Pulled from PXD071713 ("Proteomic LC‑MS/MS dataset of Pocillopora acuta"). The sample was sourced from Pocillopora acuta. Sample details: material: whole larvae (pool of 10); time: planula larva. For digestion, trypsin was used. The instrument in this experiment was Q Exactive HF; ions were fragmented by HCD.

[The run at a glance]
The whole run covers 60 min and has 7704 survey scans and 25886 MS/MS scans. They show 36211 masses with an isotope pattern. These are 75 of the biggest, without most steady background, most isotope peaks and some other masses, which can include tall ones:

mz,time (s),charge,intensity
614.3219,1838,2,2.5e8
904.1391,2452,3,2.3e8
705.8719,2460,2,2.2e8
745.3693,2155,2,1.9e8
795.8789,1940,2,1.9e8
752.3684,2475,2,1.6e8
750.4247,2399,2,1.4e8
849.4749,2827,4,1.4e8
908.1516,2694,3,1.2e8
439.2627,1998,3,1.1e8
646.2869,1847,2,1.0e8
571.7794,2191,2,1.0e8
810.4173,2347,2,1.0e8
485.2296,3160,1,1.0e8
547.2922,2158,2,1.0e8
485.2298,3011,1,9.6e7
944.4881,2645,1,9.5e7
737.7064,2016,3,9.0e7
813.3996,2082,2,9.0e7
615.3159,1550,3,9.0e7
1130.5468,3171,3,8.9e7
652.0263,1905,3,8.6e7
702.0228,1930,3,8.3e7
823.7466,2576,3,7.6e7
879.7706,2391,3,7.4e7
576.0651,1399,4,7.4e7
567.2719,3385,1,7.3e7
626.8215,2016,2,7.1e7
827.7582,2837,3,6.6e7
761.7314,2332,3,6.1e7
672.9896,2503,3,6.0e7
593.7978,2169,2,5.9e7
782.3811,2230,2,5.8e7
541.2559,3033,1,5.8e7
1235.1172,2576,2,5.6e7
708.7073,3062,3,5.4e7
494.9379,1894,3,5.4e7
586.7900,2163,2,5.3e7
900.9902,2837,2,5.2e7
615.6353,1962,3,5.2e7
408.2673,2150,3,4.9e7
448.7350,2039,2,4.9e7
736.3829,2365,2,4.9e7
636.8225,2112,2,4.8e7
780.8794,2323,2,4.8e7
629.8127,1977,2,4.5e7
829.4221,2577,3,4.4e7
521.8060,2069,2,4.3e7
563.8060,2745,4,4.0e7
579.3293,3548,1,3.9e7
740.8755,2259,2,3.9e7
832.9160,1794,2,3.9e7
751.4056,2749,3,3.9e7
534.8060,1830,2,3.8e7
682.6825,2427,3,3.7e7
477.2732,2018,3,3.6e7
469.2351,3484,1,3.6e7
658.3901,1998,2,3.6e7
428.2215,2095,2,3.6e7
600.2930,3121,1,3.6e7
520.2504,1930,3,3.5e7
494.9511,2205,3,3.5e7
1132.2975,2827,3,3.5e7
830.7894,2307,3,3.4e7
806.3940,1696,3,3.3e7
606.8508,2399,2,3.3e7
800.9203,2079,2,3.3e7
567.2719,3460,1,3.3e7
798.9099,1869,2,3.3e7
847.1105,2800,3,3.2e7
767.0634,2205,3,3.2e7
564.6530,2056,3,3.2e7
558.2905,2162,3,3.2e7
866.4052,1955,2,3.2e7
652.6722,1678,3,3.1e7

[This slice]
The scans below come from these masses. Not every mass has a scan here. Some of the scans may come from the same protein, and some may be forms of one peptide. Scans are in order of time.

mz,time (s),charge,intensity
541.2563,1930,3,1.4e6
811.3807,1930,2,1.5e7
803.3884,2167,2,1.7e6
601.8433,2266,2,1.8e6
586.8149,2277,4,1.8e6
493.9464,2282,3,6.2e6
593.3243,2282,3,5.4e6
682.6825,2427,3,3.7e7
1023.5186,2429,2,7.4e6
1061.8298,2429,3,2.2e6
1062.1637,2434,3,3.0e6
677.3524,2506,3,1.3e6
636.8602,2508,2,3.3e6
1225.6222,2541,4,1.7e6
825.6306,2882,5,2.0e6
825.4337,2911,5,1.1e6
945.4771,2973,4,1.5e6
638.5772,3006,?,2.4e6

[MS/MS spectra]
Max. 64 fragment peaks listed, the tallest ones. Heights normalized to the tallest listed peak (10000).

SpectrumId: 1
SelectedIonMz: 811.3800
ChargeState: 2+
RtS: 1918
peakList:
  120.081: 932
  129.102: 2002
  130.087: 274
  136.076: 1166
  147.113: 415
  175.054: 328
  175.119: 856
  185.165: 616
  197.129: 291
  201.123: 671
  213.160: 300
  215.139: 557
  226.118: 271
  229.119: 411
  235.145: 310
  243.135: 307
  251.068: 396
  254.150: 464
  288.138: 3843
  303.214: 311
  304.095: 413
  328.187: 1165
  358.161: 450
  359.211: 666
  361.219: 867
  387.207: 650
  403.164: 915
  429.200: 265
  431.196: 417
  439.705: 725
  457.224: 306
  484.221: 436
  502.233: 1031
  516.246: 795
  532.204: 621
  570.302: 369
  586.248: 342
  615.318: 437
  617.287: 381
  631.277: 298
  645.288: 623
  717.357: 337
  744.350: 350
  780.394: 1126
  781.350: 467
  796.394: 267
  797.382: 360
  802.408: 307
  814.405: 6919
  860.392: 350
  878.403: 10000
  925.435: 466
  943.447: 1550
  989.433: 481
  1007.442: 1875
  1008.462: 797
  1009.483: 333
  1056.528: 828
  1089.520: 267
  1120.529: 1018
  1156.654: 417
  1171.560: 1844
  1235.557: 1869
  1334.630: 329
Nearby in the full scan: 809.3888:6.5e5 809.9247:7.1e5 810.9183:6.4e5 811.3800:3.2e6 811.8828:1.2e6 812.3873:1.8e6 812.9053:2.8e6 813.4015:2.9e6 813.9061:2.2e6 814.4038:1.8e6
Proposed peptide: ACLVDLEPGTM[+15.9949]DSVR
Estimated confidence: fairly high, 90%
Marked peaks: 878.403 = y8 | 814.405 = y8-CH4SO | 288.138 = b3 | 1007.442 = y9 | 1235.557 = y11 | 1171.560 = y11-CH4SO | 943.447 = y9-CH4SO | 328.187 = LVD internal | 502.233 = b5 | 1120.529 = y10 | 403.164 = PGTM[+15.9949] internal | 361.219 = y3 | 175.119 = y1 | 1056.528 = y10-CH4SO | 439.705 = y8++ | 201.123 = DL-CO internal | 359.211 = a4 | 387.207 = b4 | 185.165 = LV-CO internal | 215.139 = LE-CO internal | 989.433 = y9-H2O | 781.350 = y7 | 358.161 = DLE internal | 615.318 = b6 | 484.221 = b5-H2O | 431.196 = y8-NH3++ | 229.119 = DL internal | 860.392 = y8-H2O | 717.357 = y7-CH4SO | 1334.630 = y12 | 175.054 = b2 | 243.135 = LE internal | 213.160 = LV internal

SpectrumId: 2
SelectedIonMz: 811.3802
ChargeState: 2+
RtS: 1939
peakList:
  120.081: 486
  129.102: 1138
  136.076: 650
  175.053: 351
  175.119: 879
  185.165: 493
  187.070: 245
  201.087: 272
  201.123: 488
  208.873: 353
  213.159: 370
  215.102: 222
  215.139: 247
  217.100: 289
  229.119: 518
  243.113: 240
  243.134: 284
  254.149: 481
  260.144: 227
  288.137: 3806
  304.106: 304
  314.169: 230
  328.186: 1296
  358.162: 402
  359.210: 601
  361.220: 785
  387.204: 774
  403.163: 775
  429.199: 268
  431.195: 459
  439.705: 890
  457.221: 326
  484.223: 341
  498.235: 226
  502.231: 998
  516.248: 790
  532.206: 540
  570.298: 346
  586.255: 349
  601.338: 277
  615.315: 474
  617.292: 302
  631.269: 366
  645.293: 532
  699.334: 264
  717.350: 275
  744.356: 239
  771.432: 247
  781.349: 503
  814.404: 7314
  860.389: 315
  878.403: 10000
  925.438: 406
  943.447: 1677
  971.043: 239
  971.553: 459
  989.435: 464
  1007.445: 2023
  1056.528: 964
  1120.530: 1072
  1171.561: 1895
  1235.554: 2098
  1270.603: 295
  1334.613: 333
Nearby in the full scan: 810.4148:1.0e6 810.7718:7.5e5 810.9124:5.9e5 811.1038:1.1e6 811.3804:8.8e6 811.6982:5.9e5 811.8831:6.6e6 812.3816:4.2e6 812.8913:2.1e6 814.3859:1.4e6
Same precursor as scan 1 and at about the same time. Recurring here: scan 1's y3, y7, y8, y8++, y9, y10, y11 and y12.
Proposed peptide: ACLVDLEPGTM[+15.9949]DSVR
Estimated confidence: fairly high, 90%
Marked peaks: 878.403 = y8 | 814.404 = y8-CH4SO | 288.137 = b3 | 1235.554 = y11 | 1007.445 = y9 | 1171.561 = y11-CH4SO | 943.447 = y9-CH4SO | 328.186 = LVD internal | 1120.530 = y10 | 502.231 = b5 | 1056.528 = y10-CH4SO | 439.705 = y8++ | 175.119 = y1 | 361.220 = y3 | 403.163 = PGTM[+15.9949] internal | 387.204 = b4 | 359.210 = a4 | 229.119 = DL internal | 781.349 = y7 | 185.165 = LV-CO internal | 201.123 = DL-CO internal | 615.315 = b6 | 989.435 = y9-H2O | 431.195 = y8-NH3++ | 358.162 = DLE internal | 213.159 = LV internal | 175.053 = b2 | 484.223 = b5-H2O | 1334.613 = y12 | 860.389 = y8-H2O | 217.100 = CL internal | 243.134 = LE internal | 717.350 = y7-CH4SO | 215.139 = LE-CO internal | 744.356 = b7 | 260.144 = a3 | 215.102 = VD internal

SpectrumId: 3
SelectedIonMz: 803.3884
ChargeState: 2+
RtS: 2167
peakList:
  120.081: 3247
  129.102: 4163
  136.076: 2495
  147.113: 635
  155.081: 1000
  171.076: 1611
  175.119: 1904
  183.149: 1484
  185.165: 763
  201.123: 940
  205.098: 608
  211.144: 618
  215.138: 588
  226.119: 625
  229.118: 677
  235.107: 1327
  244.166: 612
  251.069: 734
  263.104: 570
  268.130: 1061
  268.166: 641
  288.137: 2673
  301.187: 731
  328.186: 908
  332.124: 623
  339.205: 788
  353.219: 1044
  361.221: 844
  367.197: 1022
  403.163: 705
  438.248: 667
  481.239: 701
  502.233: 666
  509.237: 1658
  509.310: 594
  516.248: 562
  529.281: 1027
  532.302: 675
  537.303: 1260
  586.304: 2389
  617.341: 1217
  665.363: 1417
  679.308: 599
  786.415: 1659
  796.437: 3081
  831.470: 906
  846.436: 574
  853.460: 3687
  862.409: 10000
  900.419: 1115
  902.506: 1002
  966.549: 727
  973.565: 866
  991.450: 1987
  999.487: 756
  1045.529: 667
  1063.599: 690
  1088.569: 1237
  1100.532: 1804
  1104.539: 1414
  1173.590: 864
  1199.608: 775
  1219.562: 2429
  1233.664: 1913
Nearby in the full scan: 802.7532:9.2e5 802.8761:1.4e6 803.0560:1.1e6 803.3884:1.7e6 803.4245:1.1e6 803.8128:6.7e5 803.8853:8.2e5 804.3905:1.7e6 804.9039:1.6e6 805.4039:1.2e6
Against scan 1, this peptide measures about 15.98 Da lighter. Shared peaks include that scan's b3, b5, y1 and y3. Shifted by that mass: scan 1's y8 to 862.409, y9 to 991.450, y10 to 1104.539, y11 to 1219.562.
Proposed peptide: ACLVDLEPGTMDSVR
Estimated confidence: fairly high, 90%
Marked peaks: 862.409 = y8 | 288.137 = b3 | 1219.562 = y11 | 991.450 = y9 | 175.119 = y1 | 1104.539 = y10 | 328.186 = LVD internal | 361.221 = y3 | 999.487 = b10 | 502.233 = b5

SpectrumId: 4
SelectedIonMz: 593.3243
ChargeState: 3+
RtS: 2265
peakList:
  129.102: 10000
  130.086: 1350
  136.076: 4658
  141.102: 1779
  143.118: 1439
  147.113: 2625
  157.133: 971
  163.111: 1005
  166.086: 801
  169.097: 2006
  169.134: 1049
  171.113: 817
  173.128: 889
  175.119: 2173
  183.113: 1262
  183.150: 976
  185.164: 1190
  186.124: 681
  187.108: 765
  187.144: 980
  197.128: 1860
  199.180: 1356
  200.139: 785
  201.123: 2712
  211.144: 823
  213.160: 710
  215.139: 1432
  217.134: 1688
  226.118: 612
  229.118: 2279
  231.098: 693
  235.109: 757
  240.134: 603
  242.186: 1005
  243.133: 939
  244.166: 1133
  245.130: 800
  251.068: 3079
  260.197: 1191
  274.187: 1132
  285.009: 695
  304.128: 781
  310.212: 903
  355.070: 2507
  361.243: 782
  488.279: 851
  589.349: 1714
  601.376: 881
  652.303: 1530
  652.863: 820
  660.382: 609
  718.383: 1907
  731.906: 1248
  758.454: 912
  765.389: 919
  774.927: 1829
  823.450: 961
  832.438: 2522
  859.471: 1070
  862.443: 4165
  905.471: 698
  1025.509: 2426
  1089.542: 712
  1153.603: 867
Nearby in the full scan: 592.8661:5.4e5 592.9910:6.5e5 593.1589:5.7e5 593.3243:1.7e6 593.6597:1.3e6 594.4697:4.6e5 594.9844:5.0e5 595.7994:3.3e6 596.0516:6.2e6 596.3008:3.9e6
Proposed peptide: APFPVLKYPLANYER
Estimated confidence: high, 99%
Marked peaks: 136.076 = imm. Y | 862.443 = y7 | 1025.509 = y8 | 175.119 = y1 | 169.097 = b2 | 141.102 = a2 | 652.303 = y5 | 731.906 = y12++ | 765.389 = y6 | 310.212 = PVL internal | 601.376 = PVLKY internal | 1153.603 = y9

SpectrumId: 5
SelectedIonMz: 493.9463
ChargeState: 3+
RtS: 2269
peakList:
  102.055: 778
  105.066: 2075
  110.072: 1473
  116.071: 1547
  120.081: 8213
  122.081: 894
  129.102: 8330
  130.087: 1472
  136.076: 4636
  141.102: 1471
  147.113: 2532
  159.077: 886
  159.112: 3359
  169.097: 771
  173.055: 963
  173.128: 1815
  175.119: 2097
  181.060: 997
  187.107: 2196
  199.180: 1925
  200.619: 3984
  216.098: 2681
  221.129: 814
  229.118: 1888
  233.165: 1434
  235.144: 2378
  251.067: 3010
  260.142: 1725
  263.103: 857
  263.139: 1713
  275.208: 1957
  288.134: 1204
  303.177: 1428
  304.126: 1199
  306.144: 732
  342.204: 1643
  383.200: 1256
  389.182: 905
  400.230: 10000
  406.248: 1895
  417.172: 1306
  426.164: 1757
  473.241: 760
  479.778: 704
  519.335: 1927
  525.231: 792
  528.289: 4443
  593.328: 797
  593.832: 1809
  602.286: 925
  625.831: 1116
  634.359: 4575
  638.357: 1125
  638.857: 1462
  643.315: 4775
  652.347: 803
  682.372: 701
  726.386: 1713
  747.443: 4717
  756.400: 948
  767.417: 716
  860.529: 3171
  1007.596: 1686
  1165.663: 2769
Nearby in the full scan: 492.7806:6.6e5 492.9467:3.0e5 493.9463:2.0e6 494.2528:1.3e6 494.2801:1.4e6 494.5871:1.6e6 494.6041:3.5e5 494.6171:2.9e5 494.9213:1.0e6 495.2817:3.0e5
Proposed peptide: VSQGTFLIDIMKK
Estimated confidence: high, 99%
Marked peaks: 129.102 = y1-H2O | 120.081 = imm. F | 747.443 = y6 | 634.359 = y5 | 159.112 = a2 | 860.529 = y7 | 1165.663 = y10 | 147.113 = y1 | 187.107 = b2 | 275.208 = y2 | 519.335 = y4 | 406.248 = y3 | 1007.596 = y8 | 342.204 = LID internal | 130.087 = y1-NH3 | 638.857 = y11-NH3++ | 288.134 = GTF-H2O internal | 638.357 = y11-H2O++ | 169.097 = b2-H2O | 473.241 = IDIM internal | 306.144 = GTF internal | 682.372 = y12-NH3++
Another precursor seems to contribute: VYFDISIDGAPAGR (3+, m/z 494.25): 175.119 = y1 | 263.139 = b2 | 303.177 = y3 | 400.230 = y4 | 525.231 = b4 | 528.289 = y6 | 643.315 = y7 | 756.400 = y8

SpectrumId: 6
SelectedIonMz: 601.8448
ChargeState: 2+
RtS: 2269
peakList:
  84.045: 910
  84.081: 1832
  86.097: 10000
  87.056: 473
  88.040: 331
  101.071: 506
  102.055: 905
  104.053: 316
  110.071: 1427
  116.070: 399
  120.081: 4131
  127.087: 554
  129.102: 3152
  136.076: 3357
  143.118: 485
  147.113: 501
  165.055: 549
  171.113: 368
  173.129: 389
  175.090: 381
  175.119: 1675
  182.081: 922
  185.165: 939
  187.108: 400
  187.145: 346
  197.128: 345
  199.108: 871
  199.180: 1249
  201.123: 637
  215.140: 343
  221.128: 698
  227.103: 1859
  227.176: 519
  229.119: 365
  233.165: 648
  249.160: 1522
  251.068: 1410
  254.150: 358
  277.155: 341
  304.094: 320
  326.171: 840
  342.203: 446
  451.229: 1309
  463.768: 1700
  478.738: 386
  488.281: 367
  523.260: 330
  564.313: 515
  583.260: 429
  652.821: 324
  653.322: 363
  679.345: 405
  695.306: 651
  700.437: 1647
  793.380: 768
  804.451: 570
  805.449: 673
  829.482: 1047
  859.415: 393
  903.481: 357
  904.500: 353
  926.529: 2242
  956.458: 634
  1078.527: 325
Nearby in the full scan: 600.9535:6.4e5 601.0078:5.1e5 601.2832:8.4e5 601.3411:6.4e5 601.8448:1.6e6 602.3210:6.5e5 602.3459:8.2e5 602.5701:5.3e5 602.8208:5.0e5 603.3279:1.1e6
Proposed peptide: LYPEVLEIAR
Estimated confidence: medium, 65%
Marked peaks: 86.097 = imm. L/I | 136.076 = imm. Y | 926.529 = y8 | 463.768 = y8++ | 175.119 = y1 | 700.437 = y6 | 249.160 = a2 | 829.482 = y7 | 84.045 = imm. E-H2O | 102.055 = imm. E | 326.171 = PEV internal | 342.203 = y6-NH3++ | 488.281 = y4 | 277.155 = b2

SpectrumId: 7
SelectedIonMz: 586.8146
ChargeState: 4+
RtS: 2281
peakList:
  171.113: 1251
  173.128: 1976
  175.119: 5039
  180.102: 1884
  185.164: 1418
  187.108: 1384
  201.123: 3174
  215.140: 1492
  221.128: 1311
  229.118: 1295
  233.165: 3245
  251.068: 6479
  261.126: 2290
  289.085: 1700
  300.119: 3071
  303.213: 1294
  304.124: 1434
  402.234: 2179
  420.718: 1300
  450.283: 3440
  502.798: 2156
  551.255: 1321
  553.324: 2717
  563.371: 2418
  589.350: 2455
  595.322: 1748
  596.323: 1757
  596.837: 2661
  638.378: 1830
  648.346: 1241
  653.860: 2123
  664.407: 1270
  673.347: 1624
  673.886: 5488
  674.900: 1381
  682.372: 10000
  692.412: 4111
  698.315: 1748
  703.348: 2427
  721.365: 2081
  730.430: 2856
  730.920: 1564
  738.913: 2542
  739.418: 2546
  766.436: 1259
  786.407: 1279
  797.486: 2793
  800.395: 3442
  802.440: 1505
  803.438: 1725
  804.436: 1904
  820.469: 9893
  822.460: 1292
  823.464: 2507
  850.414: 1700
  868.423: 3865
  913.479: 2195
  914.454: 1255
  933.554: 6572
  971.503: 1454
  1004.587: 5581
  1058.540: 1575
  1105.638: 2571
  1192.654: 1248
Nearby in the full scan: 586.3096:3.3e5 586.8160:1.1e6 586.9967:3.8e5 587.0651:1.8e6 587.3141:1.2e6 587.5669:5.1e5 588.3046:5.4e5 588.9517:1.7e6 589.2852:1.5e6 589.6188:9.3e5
Proposed peptide: GLKM[+15.9949]SSTFIGNSTAIQELFKR
Estimated confidence: high, 99%
Marked peaks: 682.372 = y12++ | 820.469 = y6 | 933.554 = y7 | 1004.587 = y8 | 175.119 = y1 | 692.412 = y5 | 868.423 = b8 | 450.283 = y3 | 553.324 = y9++ | 596.837 = y10++ | 1105.638 = y9 | 739.418 = y13++ isotope | 738.913 = y13++ | 703.348 = b7-H2O | 563.371 = y4 | 502.798 = y8++ | 653.860 = y11++ | 721.365 = b7 | 803.438 = y6-NH3 | 850.414 = b8-H2O | 303.213 = y2 | 171.113 = b2

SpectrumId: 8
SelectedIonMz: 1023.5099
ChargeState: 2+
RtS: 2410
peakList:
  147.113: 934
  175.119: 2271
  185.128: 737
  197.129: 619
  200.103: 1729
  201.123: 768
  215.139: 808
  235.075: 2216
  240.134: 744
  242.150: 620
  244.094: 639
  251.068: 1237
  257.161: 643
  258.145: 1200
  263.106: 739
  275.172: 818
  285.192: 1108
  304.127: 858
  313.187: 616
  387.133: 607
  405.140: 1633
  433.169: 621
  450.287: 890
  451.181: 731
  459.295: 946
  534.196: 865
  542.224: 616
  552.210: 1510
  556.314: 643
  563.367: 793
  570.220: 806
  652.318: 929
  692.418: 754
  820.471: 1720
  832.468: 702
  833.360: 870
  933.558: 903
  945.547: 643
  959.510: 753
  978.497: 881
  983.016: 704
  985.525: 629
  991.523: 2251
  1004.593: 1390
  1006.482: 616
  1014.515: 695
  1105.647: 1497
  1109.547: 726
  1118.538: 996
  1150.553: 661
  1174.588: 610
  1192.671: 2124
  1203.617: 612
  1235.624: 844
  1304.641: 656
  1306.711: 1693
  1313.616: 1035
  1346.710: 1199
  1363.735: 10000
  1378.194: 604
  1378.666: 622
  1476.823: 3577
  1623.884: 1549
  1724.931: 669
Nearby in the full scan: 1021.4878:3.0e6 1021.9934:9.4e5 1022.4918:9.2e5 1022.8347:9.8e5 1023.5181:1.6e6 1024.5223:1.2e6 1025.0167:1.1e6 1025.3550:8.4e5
Against scan 7, the neutral mass is about 298.22 Da lighter. The peaks in common include scan 7's y1, y3, y4, y5, y6, y7, y8 and y9.
Proposed peptide: M[+15.9949]SSTFIGNSTAIQELFKR
Estimated confidence: fairly high, 90%
Marked peaks: 1363.735 = y12 | 1476.823 = y13 | 175.119 = y1 | 991.523 = precursor-CH4SO++ | 235.075 = b2 | 1192.671 = y10 | 820.471 = y6 | 1306.711 = y11 | 405.140 = b4-H2O | 1623.884 = y14 | 552.210 = b5-H2O | 1105.647 = y9 | 1004.593 = y8 | 1346.710 = y12-NH3 | 933.558 = y7 | 450.287 = y3 | 570.220 = b5 | 563.367 = y4 | 692.418 = y5 | 185.128 = AI internal | 1014.515 = precursor-H2O++ | 1724.931 = y15 | 242.150 = IQ internal | 313.187 = AIQ internal

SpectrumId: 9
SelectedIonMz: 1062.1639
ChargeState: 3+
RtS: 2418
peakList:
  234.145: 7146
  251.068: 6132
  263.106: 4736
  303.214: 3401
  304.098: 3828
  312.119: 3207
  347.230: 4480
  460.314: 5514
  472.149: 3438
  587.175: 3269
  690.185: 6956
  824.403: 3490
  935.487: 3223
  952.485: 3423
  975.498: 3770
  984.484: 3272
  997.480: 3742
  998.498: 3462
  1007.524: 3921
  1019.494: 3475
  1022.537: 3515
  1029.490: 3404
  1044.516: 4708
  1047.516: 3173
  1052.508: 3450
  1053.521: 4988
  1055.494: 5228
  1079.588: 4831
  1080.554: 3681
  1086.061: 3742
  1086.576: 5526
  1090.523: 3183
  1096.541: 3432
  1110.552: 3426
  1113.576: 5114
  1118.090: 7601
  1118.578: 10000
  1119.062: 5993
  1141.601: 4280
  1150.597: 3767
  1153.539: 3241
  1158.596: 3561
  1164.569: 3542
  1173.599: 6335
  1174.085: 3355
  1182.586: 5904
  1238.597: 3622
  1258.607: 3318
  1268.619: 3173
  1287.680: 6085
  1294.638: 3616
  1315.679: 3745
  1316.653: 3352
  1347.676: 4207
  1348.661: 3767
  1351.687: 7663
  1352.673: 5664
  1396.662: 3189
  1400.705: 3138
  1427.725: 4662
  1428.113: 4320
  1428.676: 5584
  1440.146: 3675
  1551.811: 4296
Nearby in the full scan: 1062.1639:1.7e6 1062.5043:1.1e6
Proposed peptide: EAEGCDCLQGFQLTHSLGGGTGSGM[+15.9949]GTLLISK picked at isotope +1
Estimated confidence: fairly high, 85%
Marked peaks: 1351.687 = y15 | 1118.090 = y23++ | 234.145 = y2 | 690.185 = b7-H2O | 1173.599 = y24-NH3++ | 460.314 = y4 | 1079.588 = y11 | 347.230 = y3 | 1551.811 = y17 | 1347.676 = y27++ | 1007.524 = y21-NH3++ | 1315.679 = y27-CH4SO++ | 1080.554 = y22-H2O++ | 1022.537 = y10 | 472.149 = b5-H2O | 587.175 = b6-H2O | 312.119 = b3-H2O

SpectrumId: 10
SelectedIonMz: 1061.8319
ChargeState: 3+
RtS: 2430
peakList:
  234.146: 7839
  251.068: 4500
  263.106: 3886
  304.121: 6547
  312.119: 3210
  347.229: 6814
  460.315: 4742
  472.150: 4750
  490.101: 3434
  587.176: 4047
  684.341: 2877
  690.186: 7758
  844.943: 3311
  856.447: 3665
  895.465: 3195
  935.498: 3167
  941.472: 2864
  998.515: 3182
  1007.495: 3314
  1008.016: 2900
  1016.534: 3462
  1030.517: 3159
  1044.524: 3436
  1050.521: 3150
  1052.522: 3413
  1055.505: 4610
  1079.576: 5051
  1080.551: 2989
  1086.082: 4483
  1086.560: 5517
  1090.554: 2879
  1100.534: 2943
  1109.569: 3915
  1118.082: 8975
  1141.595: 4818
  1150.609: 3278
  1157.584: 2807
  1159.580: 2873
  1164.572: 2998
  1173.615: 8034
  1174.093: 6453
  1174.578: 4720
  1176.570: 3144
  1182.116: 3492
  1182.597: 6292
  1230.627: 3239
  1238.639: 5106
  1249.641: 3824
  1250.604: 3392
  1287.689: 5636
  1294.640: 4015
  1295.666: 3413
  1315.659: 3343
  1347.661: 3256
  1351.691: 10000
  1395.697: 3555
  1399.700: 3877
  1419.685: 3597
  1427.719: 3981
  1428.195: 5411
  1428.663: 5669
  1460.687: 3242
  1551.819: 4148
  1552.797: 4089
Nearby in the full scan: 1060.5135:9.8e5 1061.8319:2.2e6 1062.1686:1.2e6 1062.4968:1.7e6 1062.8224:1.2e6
Proposed peptide: EAEGCDCLQGFQLTHSLGGGTGSGM[+15.9949]GTLLISK
Estimated confidence: fairly high, 90%
Marked peaks: 1351.691 = y15 | 1118.082 = y23++ | 1173.615 = y24-NH3++ | 234.146 = y2 | 690.186 = b7-H2O | 347.229 = y3 | 1287.689 = y15-CH4SO | 1238.639 = y25++ | 1079.576 = y11 | 472.150 = b5-H2O | 460.315 = y4 | 1086.082 = y23-CH4SO++ | 1551.819 = y17 | 587.176 = b6-H2O | 1109.569 = y23-NH3++ | 1182.116 = y24++ | 844.943 = y18++ | 1347.661 = y27++ | 312.119 = b3-H2O | 895.465 = y19++ | 1080.551 = y22-H2O++

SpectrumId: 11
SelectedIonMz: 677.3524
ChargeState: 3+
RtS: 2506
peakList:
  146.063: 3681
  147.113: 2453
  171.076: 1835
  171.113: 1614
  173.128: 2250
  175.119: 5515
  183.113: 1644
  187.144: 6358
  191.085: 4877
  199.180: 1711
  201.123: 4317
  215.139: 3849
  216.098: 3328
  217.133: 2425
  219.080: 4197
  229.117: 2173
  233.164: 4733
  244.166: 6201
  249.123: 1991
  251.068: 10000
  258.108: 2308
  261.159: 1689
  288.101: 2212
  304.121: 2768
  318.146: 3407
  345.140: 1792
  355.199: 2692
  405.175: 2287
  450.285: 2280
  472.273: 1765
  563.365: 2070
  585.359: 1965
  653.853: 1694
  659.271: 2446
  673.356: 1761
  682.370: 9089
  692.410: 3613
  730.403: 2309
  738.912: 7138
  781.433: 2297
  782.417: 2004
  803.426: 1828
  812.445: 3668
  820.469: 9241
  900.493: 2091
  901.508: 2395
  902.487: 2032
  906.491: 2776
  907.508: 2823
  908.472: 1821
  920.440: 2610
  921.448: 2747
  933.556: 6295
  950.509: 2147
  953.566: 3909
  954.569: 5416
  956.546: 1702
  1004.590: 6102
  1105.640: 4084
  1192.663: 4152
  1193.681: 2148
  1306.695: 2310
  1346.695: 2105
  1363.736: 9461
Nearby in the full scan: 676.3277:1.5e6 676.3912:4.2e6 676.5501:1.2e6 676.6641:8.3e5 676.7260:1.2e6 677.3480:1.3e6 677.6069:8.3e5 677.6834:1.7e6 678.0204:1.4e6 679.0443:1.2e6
Compared with scan 8, the neutral mass is about 15.97 Da lighter. The peaks in common include that scan's y4, y5, y6, y7, y8, y9, y10 and y12.
Proposed peptide: MSSTFIGNSTAIQELFKR
Estimated confidence: high, 99%
Marked peaks: 1363.736 = y12 | 820.469 = y6 | 682.370 = y12++ | 738.912 = y13++ | 933.556 = y7 | 1004.590 = y8 | 175.119 = y1 | 191.085 = a2 | 233.164 = FI-CO internal | 219.080 = b2 | 1192.663 = y10 | 1105.640 = y9 | 812.445 = y14++ | 692.410 = y5 | 906.491 = y16++ | 217.133 = y3-NH3++ | 730.403 = y13-NH3++ | 258.108 = QE internal | 450.285 = y3 | 288.101 = b3-H2O | 1346.695 = y12-NH3 | 563.365 = y4 | 249.123 = TF internal | 653.853 = y11++ | 261.159 = FI internal | 171.113 = IG internal

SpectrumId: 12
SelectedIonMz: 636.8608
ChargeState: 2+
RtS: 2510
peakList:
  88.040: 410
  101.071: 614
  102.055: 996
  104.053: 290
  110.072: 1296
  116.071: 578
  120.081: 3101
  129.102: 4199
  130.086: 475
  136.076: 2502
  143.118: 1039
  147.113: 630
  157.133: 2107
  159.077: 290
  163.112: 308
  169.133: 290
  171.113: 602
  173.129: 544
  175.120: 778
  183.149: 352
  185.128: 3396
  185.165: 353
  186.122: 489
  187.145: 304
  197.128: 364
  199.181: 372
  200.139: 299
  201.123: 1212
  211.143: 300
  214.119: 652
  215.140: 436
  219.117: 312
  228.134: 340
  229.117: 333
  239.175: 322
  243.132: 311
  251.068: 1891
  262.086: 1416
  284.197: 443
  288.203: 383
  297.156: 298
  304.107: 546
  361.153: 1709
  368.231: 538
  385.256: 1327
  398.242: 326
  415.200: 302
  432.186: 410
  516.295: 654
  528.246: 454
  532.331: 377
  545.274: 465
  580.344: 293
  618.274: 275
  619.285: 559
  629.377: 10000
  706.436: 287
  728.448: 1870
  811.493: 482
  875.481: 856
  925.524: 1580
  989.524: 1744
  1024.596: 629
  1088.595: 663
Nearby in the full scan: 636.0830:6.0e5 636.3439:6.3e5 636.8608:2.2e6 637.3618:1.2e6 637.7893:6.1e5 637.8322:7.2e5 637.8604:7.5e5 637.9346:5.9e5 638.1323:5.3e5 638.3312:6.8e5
Proposed peptide: LAVNM[+15.9949]VPFPRL
Estimated confidence: high, 99%
Marked peaks: 629.377 = y5 | 185.128 = b2 | 120.081 = imm. F | 157.133 = a2 | 728.448 = y6 | 989.524 = y8 | 361.153 = VNM[+15.9949] internal | 925.524 = y8-CH4SO | 262.086 = NM[+15.9949] internal | 385.256 = y3 | 143.118 = AV-CO internal | 875.481 = y7 | 1088.595 = y9 | 214.119 = VN internal | 1024.596 = y9-CH4SO | 171.113 = AV internal | 368.231 = y3-NH3 | 186.122 = VN-CO internal | 545.274 = b5 | 528.246 = b5-NH3 | 284.197 = b3 | 288.203 = y2 | 197.128 = VP internal | 398.242 = b4 | 580.344 = b6-CH4SO | 169.133 = VP-CO internal | 104.053 = imm. M

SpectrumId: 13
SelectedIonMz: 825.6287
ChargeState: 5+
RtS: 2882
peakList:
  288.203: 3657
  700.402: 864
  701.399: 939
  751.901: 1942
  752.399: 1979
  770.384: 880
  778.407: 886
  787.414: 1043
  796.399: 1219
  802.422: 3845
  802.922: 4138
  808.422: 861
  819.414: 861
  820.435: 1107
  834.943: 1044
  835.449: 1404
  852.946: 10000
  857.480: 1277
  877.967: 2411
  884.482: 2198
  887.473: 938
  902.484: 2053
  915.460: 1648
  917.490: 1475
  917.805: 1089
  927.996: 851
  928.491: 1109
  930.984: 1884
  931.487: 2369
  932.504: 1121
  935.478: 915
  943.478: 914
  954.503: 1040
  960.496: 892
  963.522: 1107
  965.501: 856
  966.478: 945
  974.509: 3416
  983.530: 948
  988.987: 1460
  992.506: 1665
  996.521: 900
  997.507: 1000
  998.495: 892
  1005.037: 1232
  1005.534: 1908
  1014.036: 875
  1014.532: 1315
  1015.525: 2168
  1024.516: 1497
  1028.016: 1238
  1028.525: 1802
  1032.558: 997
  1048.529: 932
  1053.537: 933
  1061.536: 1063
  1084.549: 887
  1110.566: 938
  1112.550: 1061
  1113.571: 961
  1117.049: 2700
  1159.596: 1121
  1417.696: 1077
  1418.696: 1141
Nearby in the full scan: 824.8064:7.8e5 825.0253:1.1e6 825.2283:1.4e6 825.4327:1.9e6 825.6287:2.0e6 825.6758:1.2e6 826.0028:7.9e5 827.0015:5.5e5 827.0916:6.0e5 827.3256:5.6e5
Proposed peptide: TLKLTTPTYGDLNHLVSATM[+15.9949]SGVTTCLRFPGQLNADLR picked at isotope +3
Estimated confidence: fairly high, 90%
Marked peaks: 852.946 = y15++ | 802.922 = y14++ isotope | 802.422 = y14++ | 288.203 = y2 | 974.509 = y18++ | 931.487 = y17++ isotope | 884.482 = b16++ | 902.484 = y16++ | 752.399 = y13++ isotope | 751.901 = y13++ | 1005.534 = b19-NH3++ | 930.984 = y17++ | 835.449 = b15++ isotope | 1014.532 = b19++ isotope | 1005.037 = b19-H2O++ | 1159.596 = b22++ | 928.491 = b17++ isotope | 963.522 = b18++ | 834.943 = b15++ | 954.503 = b18-H2O++ | 1113.571 = y10-NH3 | 983.530 = y9 | 701.399 = y6 | 778.407 = b14++ | 1014.036 = b19++ | 700.402 = y12++ | 965.501 = y9-H2O | 927.996 = b17++

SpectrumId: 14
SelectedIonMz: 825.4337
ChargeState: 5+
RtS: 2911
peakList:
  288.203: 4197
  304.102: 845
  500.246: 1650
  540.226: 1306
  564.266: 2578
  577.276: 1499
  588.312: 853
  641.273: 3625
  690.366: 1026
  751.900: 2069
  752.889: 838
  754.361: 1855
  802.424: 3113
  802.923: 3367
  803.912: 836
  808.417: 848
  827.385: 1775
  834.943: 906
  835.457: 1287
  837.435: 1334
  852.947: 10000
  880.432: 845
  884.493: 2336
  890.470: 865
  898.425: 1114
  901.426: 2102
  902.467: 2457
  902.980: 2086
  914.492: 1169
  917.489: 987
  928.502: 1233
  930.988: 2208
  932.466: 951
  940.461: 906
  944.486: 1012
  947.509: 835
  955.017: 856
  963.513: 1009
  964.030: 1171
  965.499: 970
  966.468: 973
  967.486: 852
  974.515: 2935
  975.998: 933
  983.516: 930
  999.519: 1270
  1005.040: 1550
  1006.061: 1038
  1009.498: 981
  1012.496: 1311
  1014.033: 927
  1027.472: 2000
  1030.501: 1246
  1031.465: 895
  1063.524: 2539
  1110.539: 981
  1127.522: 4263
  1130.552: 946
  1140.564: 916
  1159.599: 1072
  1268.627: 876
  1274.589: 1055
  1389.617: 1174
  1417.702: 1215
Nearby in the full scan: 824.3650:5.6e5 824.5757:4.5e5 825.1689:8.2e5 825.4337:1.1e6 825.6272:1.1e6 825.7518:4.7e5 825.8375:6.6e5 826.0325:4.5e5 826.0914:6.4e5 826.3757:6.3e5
Proposed peptide: TLKLTTPTYGDLNHLVSATM[+15.9949]SGVTTCLRFPGQLNADLR picked at isotope +2
Estimated confidence: fairly high, 90%
Marked peaks: 852.947 = y15++ | 288.203 = y2 | 802.923 = y14++ isotope | 802.424 = y14++ | 974.515 = y18++ | 902.467 = y16++ | 884.493 = b16++ | 930.988 = y17++ | 751.900 = y13++ | 1005.040 = b19-H2O++ | 1159.599 = b22++ | 963.513 = b18++ | 965.499 = y9-H2O | 983.516 = y9 | 1014.033 = b19++ | 834.943 = b15++ | 955.017 = b18-NH3++ | 588.312 = y5

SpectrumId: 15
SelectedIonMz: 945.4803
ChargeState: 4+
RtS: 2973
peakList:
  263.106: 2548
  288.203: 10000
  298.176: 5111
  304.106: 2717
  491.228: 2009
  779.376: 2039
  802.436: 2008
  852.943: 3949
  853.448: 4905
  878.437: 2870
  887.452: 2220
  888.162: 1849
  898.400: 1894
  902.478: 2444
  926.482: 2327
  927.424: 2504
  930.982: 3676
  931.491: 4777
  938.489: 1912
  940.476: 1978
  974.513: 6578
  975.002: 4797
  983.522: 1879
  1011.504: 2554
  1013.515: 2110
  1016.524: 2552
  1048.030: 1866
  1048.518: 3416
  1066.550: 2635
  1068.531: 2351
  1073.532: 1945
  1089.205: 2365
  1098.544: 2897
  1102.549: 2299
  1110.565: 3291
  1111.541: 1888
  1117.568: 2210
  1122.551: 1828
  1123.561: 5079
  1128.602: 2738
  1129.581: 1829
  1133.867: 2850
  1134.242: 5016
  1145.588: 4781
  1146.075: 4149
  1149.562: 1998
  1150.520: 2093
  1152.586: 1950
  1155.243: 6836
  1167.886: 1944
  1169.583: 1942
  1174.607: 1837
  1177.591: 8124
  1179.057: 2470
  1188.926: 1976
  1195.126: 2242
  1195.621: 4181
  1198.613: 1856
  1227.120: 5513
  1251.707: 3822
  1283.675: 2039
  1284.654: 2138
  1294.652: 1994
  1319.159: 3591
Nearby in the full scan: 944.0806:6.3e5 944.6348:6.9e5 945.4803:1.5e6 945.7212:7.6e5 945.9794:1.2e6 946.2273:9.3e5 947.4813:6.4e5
Proposed peptide: LTTPTYGDLNHLVSATM[+15.9949]SGVTTCLRFPGQLNADLR
Estimated confidence: fairly high, 90%
Marked peaks: 288.203 = y2 | 1177.591 = y22++ | 1155.243 = y32+++ | 974.513 = y18++ | 1227.120 = y23++ | 298.176 = b3-H2O | 853.448 = y15++ isotope | 1145.588 = y22-CH4SO++ | 931.491 = y17++ isotope | 1195.621 = y23-CH4SO++ isotope | 852.943 = y15++ | 930.982 = y17++ | 1098.544 = y20++ | 1066.550 = y20-CH4SO++ | 902.478 = y16++ | 1089.205 = y30+++ | 1102.549 = b31+++ | 1195.126 = y23-CH4SO++ | 1283.675 = y24++ | 802.436 = y14++ | 1188.926 = y33+++ | 983.522 = y9 | 1048.030 = y19++

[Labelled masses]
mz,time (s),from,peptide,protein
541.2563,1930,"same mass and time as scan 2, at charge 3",ACLVDLEPGTM[+15.9949]DSVR,Tubulin beta chain (A0AAU9VKQ1)
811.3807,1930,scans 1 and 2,ACLVDLEPGTM[+15.9949]DSVR,Tubulin beta chain (A0AAU9VKQ1)
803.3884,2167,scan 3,ACLVDLEPGTMDSVR,Tubulin beta chain (A0AAU9VKQ1)
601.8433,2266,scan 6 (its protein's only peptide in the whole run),LYPEVLEIAR (uncertain),"Uncharacterized protein (A0A3M6UE49), if the peptide is right (rests on one peptide)"
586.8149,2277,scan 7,GLKM[+15.9949]SSTFIGNSTAIQELFKR,a variant or close relative of Tubulin beta chain (A0AAU9VKQ1)
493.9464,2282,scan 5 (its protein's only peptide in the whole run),VSQGTFLIDIMKK,Transcobalamin-like C-terminal domain-containing protein (A0AAU9XT99) (rests on one peptide)
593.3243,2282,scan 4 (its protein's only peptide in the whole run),APFPVLKYPLANYER,(S)-3-amino-2-methylpropionate transaminase (A0A3M6TBU0) (rests on one peptide)
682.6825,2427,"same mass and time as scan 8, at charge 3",M[+15.9949]SSTFIGNSTAIQELFKR,a variant or close relative of Tubulin beta chain (A0AAU9VKQ1)
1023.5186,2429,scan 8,M[+15.9949]SSTFIGNSTAIQELFKR,a variant or close relative of Tubulin beta chain (A0AAU9VKQ1)
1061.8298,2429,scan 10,EAEGCDCLQGFQLTHSLGGGTGSGM[+15.9949]GTLLISK,Tubulin beta chain (A0AAU9VKQ1)
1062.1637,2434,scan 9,EAEGCDCLQGFQLTHSLGGGTGSGM[+15.9949]GTLLISK picked at isotope +1,Tubulin beta chain (A0AAU9VKQ1)
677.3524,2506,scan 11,MSSTFIGNSTAIQELFKR,a variant or close relative of Tubulin beta chain (A0AAU9VKQ1)
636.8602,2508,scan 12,LAVNM[+15.9949]VPFPRL,Tubulin beta chain (A0AAU9VKQ1)
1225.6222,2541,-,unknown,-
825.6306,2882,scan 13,TLKLTTPTYGDLNHLVSATM[+15.9949]SGVTTCLRFPGQLNADLR picked at isotope +3,Tubulin beta chain (A0AAU9VKQ1)
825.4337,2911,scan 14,TLKLTTPTYGDLNHLVSATM[+15.9949]SGVTTCLRFPGQLNADLR picked at isotope +2,Tubulin beta chain (A0AAU9VKQ1)
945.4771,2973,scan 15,LTTPTYGDLNHLVSATM[+15.9949]SGVTTCLRFPGQLNADLR,Tubulin beta chain (A0AAU9VKQ1)
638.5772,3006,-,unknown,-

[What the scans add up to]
- Scans 1, 2, 3, 7, 8, 9, 10, 11, 12, 13, 14 and 15: 7 peptides of Tubulin beta chain (PMEA_00001030, A0AAU9VKQ1, Pocillopora meandrina) or of its close relatives.